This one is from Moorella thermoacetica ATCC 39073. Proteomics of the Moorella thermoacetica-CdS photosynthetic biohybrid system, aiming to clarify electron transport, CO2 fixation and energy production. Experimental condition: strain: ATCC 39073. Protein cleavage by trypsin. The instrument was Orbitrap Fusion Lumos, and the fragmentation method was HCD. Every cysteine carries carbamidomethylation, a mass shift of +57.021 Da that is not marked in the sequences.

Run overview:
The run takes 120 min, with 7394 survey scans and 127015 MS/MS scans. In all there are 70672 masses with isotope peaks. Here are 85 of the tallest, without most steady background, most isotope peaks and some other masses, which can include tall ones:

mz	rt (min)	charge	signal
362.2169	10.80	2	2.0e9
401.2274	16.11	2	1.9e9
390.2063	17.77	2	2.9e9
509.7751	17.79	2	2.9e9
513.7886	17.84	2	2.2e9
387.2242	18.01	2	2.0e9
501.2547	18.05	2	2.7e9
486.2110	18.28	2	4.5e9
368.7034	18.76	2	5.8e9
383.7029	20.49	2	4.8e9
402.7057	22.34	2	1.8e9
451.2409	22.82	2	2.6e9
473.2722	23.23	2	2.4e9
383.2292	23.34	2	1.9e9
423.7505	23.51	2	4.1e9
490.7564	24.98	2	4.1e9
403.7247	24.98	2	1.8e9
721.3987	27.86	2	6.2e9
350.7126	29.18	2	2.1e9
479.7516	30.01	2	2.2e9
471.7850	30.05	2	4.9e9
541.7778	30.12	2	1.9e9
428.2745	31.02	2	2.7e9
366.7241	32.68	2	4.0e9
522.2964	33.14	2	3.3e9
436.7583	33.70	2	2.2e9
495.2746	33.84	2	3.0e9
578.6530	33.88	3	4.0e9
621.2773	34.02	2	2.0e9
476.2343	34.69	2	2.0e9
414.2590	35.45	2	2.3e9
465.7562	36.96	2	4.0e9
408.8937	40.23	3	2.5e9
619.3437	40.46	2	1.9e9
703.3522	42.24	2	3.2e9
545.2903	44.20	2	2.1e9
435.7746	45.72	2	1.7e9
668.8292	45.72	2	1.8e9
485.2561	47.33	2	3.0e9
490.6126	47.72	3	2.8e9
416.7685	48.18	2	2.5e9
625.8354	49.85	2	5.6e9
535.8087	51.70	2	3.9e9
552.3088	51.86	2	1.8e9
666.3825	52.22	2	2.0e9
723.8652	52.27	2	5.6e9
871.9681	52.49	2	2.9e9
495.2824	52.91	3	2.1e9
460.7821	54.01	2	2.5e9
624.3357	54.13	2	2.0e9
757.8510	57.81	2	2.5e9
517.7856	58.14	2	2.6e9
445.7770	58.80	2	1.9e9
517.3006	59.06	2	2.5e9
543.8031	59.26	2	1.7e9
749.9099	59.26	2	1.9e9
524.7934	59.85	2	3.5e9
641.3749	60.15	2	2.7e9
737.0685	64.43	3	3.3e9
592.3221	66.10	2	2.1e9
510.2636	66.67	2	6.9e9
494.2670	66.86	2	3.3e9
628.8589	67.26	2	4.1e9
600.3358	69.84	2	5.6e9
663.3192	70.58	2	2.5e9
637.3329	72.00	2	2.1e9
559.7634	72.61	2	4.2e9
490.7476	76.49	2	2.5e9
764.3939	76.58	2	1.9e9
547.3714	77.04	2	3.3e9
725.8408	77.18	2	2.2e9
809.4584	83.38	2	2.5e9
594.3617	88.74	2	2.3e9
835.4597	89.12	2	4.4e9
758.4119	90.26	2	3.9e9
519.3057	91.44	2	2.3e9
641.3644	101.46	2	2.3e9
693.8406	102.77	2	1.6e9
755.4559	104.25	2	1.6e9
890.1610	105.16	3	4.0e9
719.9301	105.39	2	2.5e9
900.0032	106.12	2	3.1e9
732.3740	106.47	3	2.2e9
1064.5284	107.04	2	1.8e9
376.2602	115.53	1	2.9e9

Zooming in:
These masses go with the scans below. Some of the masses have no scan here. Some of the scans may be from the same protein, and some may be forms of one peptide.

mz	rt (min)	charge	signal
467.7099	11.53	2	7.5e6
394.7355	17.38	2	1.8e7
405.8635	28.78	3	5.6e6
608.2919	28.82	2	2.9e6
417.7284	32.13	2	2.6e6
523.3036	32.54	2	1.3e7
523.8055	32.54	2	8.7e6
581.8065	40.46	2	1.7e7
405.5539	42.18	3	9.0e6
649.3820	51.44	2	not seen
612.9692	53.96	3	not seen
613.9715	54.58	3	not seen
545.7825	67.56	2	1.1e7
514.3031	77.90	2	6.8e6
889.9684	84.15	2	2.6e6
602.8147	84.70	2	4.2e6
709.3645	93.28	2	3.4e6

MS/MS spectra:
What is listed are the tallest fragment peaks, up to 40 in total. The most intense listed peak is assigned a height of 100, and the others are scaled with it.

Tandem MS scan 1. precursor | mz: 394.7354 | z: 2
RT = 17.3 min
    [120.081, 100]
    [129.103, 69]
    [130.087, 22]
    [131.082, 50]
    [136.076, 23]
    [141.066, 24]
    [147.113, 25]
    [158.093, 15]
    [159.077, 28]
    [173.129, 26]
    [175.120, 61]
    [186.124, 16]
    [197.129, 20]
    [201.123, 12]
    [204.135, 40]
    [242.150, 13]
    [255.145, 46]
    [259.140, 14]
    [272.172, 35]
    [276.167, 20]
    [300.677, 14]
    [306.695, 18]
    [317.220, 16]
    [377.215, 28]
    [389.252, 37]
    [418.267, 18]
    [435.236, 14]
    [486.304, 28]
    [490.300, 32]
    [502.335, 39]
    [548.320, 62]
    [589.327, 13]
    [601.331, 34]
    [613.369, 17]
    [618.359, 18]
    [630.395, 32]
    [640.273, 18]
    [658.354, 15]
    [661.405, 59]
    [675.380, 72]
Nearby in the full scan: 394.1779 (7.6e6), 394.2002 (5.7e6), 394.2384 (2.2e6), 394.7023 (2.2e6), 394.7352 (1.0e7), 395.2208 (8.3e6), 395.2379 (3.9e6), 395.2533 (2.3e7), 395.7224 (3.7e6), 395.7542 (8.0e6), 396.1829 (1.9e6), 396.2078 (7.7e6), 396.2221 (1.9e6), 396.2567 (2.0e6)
Possible peptides: {"LGQLTTR": "confident, 98%"}
Ions assigned:
y6+: 675.380
y1+: 175.120
y5-NH3+: 601.331
y4+: 490.300
y3+: 377.215
y2+: 276.167
y5+: 618.359
y6-NH3+: 658.354
y1-NH3+: 158.093
y2-NH3+: 259.140
y5-H2O++: 300.677

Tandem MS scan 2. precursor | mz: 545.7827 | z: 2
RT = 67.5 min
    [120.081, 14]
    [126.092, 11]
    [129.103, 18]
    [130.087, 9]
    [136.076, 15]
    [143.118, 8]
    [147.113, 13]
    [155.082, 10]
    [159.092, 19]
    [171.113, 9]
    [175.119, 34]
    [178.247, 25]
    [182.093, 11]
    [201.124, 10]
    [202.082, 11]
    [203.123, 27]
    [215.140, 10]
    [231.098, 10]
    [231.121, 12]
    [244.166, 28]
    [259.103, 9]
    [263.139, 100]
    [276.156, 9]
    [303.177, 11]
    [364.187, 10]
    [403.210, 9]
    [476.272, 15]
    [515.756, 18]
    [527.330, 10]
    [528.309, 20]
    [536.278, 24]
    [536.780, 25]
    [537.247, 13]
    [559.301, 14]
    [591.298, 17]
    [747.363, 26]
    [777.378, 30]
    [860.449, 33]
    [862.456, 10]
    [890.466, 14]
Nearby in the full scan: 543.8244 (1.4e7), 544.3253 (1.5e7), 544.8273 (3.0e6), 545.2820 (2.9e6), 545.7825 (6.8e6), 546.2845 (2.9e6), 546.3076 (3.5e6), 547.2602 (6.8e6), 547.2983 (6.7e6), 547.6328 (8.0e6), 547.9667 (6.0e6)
Possible peptides: {"MVLGMGVPMR": "confident, 99%"}
Ions assigned:
y1+: 175.119
y8+: 860.449
a2+: 203.123
y7+: 747.363
precursor-H2O++: 536.780
y5+: 559.301
y3+: 403.210

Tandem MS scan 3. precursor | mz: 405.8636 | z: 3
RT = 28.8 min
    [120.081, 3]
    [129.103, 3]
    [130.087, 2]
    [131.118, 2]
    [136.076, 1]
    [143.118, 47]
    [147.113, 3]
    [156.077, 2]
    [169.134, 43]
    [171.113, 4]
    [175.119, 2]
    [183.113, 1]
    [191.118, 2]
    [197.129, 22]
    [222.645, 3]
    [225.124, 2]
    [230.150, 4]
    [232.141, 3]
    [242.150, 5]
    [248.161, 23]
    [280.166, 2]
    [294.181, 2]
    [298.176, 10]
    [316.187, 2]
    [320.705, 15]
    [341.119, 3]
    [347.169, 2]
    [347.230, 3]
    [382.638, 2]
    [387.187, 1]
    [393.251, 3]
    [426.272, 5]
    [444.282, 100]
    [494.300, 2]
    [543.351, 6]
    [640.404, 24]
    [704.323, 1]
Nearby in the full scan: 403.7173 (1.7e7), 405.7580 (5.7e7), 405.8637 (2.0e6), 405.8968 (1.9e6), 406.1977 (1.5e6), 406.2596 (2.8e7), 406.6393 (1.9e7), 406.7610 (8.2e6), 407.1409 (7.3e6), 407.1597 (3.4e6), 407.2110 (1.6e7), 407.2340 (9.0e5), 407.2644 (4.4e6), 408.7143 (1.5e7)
Possible peptides: {"QVFHDELDGR": "probable, 90%"}
Ions assigned:
immonium F: 120.081
y2+: 232.141
y1+: 175.119
y3+: 347.169
y6+: 704.323

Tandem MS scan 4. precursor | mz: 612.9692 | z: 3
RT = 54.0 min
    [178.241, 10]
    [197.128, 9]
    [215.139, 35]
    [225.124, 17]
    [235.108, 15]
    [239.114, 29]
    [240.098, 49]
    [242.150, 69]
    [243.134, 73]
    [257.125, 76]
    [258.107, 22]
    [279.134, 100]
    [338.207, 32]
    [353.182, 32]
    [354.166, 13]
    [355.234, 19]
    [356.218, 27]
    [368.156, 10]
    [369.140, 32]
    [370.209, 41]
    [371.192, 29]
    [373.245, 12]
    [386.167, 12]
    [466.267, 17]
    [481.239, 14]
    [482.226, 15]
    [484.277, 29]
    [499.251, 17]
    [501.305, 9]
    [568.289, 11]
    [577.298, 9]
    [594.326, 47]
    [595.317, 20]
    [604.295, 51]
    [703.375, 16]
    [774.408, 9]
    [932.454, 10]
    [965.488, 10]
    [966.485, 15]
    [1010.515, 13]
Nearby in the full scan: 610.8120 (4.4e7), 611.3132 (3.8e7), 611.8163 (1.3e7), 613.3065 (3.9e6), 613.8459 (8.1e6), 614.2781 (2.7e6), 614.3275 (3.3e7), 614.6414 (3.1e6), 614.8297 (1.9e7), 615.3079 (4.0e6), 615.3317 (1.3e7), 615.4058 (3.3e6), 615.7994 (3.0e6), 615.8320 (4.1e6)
Possible peptides: {"VDHTLPGPDMAVSVEGGR": "possible, 60%"}
Ions assigned:
y6+: 604.295
y7+: 703.375
b9+: 932.454
y8+: 774.408

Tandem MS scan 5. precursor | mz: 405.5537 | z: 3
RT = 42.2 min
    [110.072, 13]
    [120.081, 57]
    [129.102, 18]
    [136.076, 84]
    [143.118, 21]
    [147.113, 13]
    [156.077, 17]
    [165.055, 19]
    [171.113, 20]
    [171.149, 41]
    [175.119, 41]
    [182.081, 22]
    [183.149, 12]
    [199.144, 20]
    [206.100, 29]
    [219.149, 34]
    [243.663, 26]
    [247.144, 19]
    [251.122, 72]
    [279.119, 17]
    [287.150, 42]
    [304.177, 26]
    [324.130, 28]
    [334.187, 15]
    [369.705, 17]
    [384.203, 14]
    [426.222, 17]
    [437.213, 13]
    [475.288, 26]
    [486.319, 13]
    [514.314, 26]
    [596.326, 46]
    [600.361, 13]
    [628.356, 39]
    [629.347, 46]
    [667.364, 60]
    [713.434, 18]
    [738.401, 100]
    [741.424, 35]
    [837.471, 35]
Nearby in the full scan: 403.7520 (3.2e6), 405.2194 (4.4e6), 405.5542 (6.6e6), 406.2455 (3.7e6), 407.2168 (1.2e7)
Possible peptides: {"MFVVAAGLNHR": "confident, 99%"}
Ions assigned:
y7+: 738.401
a2+: 251.122
y6+: 667.364
immonium F: 120.081
y5+: 596.326
y1+: 175.119
VV-CO internal: 171.149
y8+: 837.471
FV-CO internal: 219.149
VA-CO internal: 143.118
VA internal: 171.113
VV internal: 199.144
FV internal: 247.144
b2+: 279.119
y3+: 426.222
y7++: 369.705
y6++: 334.187
immonium H: 110.072

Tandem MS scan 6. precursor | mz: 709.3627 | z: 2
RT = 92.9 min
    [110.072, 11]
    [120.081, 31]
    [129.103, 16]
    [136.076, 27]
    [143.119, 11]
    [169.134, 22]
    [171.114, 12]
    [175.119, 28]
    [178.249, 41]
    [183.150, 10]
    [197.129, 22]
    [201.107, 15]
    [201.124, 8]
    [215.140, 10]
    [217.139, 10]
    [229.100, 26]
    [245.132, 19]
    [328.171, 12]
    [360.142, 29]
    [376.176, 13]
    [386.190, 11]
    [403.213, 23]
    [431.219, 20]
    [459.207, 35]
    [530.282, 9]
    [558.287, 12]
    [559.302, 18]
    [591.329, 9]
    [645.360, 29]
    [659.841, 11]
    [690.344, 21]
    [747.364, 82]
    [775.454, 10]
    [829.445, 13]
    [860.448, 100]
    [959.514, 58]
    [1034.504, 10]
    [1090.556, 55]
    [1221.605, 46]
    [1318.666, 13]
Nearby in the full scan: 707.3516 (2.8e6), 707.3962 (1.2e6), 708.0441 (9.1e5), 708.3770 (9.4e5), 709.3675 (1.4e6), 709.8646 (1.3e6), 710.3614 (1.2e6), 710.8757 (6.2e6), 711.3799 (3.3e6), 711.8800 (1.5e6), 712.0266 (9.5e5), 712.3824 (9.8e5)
Compared with scan 2, this peptide measures about 327.16 Da heavier. Shared peaks include scan 2's y1+, y3+, y5+, y7+ and y8+.
Possible peptides: {"VPMMVLGMGVPMR": "confident, 99%"}
Ions assigned:
y8+: 860.448
y7+: 747.364
y9+: 959.514
y10+: 1090.556
y11+: 1221.605
b4+: 459.207
PMM internal: 360.142
y1+: 175.119
PM internal: 229.100
y3+: 403.213
b2+: 197.129
a2+: 169.134
y6+: 690.344
y5+: 559.302
PM-CO internal: 201.107
y12+: 1318.666
LG internal: 171.114
b5+: 558.287
b3+: 328.171
LG-CO internal: 143.119
y3-NH3+: 386.190
a5+: 530.282

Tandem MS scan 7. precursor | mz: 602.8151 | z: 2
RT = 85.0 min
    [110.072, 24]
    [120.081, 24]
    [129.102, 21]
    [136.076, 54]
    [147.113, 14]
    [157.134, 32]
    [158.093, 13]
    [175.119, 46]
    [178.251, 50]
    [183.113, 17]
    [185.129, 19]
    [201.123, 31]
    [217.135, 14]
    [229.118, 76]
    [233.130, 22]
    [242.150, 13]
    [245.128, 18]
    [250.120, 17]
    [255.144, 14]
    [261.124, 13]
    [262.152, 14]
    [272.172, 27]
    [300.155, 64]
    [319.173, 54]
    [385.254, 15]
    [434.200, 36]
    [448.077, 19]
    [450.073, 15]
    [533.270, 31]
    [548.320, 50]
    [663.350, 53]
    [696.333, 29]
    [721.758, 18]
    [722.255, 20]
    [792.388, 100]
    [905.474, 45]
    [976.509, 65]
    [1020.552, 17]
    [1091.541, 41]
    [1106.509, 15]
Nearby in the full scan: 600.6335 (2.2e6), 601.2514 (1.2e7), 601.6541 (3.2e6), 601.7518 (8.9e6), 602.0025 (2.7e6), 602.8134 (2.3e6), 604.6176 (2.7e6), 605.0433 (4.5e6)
Possible peptides: {"LDALEDYLPR": "confident, 99%"}
Ions assigned:
y6+: 792.388
b2+: 229.118
y8+: 976.509
b3+: 300.155
immonium Y: 136.076
y5+: 663.350
y4+: 548.320
y1+: 175.119
y7+: 905.474
y9+: 1091.541
AL-CO internal: 157.134
a2+: 201.123
y2+: 272.172
AL internal: 185.129
y3+: 385.254
y2-NH3+: 255.144
y1-NH3+: 158.093

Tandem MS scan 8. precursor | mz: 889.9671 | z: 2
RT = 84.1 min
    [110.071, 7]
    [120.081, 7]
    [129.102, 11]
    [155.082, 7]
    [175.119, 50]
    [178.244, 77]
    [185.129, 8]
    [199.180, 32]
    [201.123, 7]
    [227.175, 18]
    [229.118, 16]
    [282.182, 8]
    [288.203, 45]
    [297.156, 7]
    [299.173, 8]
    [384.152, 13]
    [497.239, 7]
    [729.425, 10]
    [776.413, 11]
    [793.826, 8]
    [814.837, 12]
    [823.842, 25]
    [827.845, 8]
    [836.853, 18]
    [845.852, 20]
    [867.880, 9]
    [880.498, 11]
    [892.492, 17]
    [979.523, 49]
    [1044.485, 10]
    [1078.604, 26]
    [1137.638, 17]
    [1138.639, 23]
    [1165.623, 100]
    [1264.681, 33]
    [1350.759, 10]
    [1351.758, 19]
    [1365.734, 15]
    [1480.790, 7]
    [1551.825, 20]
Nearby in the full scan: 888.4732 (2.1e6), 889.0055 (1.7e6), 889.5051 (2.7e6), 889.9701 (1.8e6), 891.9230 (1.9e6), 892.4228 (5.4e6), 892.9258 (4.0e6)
Possible peptides: {"IDANTVSVSYAAVELAR": "confident, 99%"}
Ions assigned:
y11+: 1165.623
y1+: 175.119
y9+: 979.523
y12+: 1264.681
y8+: 892.492
b2+: 229.118
y13+: 1365.734
y7+: 729.425
LA internal: 185.129
b5-H2O+: 497.239
a2+: 201.123

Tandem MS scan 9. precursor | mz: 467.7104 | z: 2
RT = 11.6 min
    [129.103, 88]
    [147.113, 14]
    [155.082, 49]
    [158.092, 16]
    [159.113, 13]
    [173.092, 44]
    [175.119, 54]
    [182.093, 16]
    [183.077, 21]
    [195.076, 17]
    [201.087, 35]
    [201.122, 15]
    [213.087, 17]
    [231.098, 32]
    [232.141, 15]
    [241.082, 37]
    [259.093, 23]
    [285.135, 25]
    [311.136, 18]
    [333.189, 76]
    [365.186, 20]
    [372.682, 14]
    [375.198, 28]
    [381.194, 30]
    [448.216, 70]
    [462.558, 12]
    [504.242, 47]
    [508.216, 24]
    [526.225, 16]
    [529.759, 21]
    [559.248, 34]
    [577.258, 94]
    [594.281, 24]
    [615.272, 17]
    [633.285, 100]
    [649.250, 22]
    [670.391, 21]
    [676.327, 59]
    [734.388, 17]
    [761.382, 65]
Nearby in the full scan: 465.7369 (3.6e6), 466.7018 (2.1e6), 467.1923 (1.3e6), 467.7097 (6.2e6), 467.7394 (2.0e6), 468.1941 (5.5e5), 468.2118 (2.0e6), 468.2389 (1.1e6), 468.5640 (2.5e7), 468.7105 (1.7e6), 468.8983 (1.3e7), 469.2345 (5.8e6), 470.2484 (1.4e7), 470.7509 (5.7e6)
Possible peptides: {"EEVEDTGR": "confident, 99%"}
Ions assigned:
y5+: 577.258
y3+: 333.189
y4+: 448.216
y6+: 676.327
y1+: 175.119
b2-H2O+: 241.082
y5-H2O+: 559.248
a2+: 231.098
b2+: 259.093
y1-NH3+: 158.092
y2+: 232.141
Another precursor seems to contribute: QAQESVKEEAER [z=3] - y3+ 375.198, y4+ 504.242, y5+ 633.285, y6+ 761.382

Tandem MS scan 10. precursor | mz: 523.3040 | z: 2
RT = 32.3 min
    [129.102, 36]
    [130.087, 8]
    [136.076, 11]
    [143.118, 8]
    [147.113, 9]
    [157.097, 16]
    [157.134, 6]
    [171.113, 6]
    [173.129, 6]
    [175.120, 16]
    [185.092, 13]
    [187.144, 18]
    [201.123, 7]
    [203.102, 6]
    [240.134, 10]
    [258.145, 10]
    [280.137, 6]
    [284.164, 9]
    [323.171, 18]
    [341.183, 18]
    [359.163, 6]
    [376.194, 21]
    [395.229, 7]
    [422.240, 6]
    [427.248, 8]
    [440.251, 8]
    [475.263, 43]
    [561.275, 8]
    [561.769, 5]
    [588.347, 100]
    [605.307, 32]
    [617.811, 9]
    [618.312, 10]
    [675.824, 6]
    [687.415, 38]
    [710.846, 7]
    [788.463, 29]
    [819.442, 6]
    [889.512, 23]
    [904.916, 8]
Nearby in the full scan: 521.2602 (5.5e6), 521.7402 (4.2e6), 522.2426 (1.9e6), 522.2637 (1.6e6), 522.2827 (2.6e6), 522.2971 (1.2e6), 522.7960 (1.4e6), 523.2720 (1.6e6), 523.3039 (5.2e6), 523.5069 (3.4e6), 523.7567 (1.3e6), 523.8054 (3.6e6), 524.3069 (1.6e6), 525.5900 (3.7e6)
Possible peptides: {"GVTTVLVSNR": "confident, 99%"}
Ions assigned:
y5+: 588.347
y4+: 475.263
y6+: 687.415
a2+: 129.102
y7+: 788.463
y8+: 889.512
y3+: 376.194
b4-H2O+: 341.183
y1+: 175.120
b2+: 157.097
TT-H2O internal: 185.092
b3-H2O+: 240.134
b3+: 258.145
b5-H2O+: 440.251
VT internal: 201.123
VT-CO internal: 173.129
TT internal: 203.102

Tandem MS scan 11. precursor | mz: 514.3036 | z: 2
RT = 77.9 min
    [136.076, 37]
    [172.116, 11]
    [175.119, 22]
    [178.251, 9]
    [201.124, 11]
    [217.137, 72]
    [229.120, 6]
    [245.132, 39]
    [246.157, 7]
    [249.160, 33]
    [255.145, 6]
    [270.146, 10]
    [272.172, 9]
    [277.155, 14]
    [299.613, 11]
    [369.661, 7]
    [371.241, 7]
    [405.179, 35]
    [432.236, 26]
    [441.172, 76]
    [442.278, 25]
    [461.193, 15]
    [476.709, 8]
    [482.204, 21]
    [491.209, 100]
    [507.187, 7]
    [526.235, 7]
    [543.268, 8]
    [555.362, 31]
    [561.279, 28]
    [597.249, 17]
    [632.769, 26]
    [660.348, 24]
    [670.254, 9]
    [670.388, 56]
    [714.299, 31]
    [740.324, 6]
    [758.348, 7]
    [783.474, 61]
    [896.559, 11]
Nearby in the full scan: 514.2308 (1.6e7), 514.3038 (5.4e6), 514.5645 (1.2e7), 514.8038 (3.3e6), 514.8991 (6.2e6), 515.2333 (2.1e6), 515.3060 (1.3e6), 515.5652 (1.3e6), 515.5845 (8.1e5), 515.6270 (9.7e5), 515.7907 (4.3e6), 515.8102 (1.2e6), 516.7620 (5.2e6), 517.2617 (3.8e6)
Possible peptides: {"MLIDIAVPR": "confident, 99%"}
Ions assigned:
a2+: 217.137
y7+: 783.474
y6+: 670.388
b2+: 245.132
y5+: 555.362
y4+: 442.278
y1+: 175.119
y8+: 896.559
y2+: 272.172
y3+: 371.241
y2-NH3+: 255.145

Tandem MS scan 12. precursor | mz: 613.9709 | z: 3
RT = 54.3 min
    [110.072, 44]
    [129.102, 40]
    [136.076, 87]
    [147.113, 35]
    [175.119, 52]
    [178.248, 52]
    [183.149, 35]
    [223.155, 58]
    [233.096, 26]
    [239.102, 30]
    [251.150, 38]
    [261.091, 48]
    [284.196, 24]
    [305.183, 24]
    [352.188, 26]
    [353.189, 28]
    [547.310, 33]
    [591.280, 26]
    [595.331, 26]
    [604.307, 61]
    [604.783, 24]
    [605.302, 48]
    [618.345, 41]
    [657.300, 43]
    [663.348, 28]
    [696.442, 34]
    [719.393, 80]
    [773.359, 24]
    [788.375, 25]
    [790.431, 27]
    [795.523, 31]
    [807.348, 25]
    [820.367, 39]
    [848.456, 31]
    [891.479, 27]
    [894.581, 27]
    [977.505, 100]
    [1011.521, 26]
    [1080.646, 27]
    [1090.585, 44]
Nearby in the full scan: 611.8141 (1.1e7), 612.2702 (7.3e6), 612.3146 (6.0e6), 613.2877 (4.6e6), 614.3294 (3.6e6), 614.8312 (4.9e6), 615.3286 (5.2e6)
Possible peptides: {"VDHTLPGPDMAVSVEGGR isolated at M+3": "possible, 55%", "YSDGVETIAAM(ox)AAAARAR": "unlikely, 10%"}
Ions assigned for the first candidate:
y6+: 604.307
y1+: 175.119
immonium H: 110.072
b6+: 663.348
y7++: 352.188

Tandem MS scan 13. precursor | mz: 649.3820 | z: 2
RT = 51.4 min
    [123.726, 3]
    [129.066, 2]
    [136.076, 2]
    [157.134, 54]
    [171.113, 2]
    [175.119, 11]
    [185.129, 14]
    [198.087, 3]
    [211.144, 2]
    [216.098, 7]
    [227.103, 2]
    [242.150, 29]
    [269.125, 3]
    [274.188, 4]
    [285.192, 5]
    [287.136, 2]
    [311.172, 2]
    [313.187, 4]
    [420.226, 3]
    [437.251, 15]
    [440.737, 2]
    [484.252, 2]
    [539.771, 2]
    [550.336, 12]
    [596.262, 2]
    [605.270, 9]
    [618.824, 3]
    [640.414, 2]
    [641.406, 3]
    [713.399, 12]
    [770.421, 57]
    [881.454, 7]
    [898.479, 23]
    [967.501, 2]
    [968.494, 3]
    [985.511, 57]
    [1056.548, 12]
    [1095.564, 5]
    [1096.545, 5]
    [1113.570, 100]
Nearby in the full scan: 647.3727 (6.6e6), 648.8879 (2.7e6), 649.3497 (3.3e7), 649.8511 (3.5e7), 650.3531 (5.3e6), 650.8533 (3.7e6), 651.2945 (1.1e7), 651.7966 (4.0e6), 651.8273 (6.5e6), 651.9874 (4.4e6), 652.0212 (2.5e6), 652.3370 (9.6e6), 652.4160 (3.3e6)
Possible peptides: {"AVALAATIGGQAVR": "probable, 90%"}
Ions assigned:
b3+: 242.150
y1+: 175.119
y2+: 274.188
b2+: 171.113

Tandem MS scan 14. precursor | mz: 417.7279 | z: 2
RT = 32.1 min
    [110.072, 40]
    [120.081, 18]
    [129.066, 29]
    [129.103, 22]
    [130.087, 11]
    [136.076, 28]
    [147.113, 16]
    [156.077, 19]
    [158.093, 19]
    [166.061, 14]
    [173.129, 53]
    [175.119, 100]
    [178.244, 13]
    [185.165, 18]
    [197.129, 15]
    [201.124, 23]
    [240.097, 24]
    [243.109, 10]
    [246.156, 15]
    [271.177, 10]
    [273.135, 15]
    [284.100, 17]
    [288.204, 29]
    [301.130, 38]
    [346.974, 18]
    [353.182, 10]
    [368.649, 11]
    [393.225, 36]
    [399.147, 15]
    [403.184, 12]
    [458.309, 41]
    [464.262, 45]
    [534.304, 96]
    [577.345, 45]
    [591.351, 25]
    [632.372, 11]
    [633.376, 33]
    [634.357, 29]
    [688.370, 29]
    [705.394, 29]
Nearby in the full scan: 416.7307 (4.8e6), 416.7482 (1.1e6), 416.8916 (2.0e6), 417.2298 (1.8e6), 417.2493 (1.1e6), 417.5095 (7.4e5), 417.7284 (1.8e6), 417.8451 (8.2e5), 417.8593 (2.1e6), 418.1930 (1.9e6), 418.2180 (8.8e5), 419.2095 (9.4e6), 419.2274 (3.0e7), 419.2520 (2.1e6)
Possible peptides: {"EQLAFAR": "confident, 99%"}
Ions assigned:
y1+: 175.119
y5+: 577.345
y4+: 464.262
y3+: 393.225
b2-H2O+: 240.097
y1-NH3+: 158.093
immonium F: 120.081
y2+: 246.156
b3-H2O+: 353.182

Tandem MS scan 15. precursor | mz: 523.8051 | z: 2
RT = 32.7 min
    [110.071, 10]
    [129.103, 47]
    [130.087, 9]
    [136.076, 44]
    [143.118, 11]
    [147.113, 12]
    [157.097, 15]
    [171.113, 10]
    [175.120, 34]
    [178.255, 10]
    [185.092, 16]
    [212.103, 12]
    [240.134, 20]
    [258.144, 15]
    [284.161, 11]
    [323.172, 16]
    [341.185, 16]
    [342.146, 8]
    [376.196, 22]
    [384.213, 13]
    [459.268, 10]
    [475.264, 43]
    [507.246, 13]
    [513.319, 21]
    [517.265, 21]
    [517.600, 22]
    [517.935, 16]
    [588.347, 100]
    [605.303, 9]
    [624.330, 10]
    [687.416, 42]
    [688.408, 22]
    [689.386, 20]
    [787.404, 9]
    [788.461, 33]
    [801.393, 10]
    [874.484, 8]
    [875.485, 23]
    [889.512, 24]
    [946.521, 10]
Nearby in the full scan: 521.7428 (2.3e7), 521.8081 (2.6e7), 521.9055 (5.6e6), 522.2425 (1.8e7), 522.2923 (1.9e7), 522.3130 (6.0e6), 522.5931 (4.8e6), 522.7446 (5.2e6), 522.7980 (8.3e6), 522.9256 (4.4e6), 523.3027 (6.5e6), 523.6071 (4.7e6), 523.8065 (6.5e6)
Possible peptides: {"GVTTVLVSNR isolated at M+1": "confident, 99%"}
Ions assigned:
y5+: 588.347
a2+: 129.103
y4+: 475.264
y6+: 687.416
y1+: 175.120
y7+: 788.461
y8+: 889.512
y3+: 376.196
b3-H2O+: 240.134
b4-H2O+: 341.185
b2+: 157.097
b3+: 258.144

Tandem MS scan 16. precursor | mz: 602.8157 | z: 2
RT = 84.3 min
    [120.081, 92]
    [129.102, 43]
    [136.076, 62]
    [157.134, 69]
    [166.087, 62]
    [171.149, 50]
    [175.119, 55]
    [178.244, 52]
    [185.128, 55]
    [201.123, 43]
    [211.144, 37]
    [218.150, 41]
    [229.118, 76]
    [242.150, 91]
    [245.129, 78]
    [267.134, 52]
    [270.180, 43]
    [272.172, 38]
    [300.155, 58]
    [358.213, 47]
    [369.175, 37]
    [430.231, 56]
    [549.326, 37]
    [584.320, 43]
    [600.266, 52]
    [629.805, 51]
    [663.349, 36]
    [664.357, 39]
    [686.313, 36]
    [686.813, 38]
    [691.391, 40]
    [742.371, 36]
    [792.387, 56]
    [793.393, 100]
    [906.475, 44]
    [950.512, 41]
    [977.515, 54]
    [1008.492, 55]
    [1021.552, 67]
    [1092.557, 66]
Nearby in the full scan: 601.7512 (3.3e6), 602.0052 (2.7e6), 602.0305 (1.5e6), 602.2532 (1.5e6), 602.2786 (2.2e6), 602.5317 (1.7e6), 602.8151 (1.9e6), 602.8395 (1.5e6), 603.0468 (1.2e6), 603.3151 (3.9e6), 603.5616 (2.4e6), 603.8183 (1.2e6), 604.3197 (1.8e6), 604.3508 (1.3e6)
The same precursor as scan 7. The peaks in common include that scan's b2+, b3+, y1+, y2+, y5+ and y6+.
Possible peptides: {"LDALEDYLPR": "confident, 99%"}
Ions assigned:
b2+: 229.118
immonium Y: 136.076
b3+: 300.155
y6+: 792.387
y1+: 175.119
a2+: 201.123
y2+: 272.172
y5+: 663.349

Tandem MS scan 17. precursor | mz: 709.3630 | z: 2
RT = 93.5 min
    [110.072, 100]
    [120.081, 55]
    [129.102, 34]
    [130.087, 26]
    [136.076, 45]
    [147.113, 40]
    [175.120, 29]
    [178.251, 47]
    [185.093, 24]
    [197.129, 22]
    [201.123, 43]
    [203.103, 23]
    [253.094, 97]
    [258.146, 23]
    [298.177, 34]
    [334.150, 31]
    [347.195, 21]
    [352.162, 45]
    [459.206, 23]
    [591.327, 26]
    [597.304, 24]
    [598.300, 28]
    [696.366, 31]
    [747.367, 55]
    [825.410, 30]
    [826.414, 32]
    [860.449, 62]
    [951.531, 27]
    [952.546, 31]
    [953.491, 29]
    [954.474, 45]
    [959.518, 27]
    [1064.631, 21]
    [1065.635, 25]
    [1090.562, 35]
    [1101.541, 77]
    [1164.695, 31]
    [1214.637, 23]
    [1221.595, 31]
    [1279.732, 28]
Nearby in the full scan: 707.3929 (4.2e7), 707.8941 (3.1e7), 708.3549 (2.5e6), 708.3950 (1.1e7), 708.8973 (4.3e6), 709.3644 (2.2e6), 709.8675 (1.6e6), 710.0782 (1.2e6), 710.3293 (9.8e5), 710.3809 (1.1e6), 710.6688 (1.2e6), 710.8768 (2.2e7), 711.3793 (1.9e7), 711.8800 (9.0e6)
The same precursor as scan 6. Shared peaks include scan 6's b2+, b4+, y1+, y7+, y8+, y9+, y10+ and y11+.
Possible peptides: {"VPMMVLGMGVPMR": "confident, 99%"}
Ions assigned:
y8+: 860.449
y7+: 747.367
y10+: 1090.562
y11+: 1221.595
y1+: 175.120
y9+: 959.518
b4+: 459.206
b2+: 197.129

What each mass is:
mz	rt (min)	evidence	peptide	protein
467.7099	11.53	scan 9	EEVEDTGR	Probable membrane transporter protein (Q2RLI4)
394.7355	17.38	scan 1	LGQLTTR	hemA
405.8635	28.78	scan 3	QVFHDELDGR	hemA
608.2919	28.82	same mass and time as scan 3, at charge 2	QVFHDELDGR	hemA
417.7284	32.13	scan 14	EQLAFAR	hemA
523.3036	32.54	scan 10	GVTTVLVSNR	hemA
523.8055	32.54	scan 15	GVTTVLVSNR isolated at M+1	hemA
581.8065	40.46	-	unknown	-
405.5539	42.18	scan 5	MFVVAAGLNHR	hemA
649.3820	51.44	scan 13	AVALAATIGGQAVR	hemA
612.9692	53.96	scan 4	VDHTLPGPDMAVSVEGGR (uncertain)	hemA, if the peptide is right
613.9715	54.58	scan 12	VDHTLPGPDMAVSVEGGR isolated at M+3 (uncertain)	hemA, if the peptide is right
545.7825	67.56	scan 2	MVLGMGVPMR	Probable membrane transporter protein (Q2RLI4)
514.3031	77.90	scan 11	MLIDIAVPR	hemA
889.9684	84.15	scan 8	IDANTVSVSYAAVELAR	hemA
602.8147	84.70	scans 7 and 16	LDALEDYLPR	hemA
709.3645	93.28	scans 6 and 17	VPMMVLGMGVPMR	Probable membrane transporter protein (Q2RLI4)

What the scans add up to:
- Scans 1, 3, 5, 7, 8, 10, 11, 13, 14, 15 and 16: 9 peptides of Glutamyl-tRNA reductase (hemA, Q2RJ25). These scans cover residues 1-11, 19-25, 158-184, 206-215, 220-243, 276-284 and 368-374 of its 441 residues. Scans 4 and 12 may belong here too.
- Scans 2, 6, 9 and 17: 3 peptides of Probable membrane transporter protein (Moth_0371, Q2RLI4). These scans cover residues 122-129 and 176-188 of its 271 residues.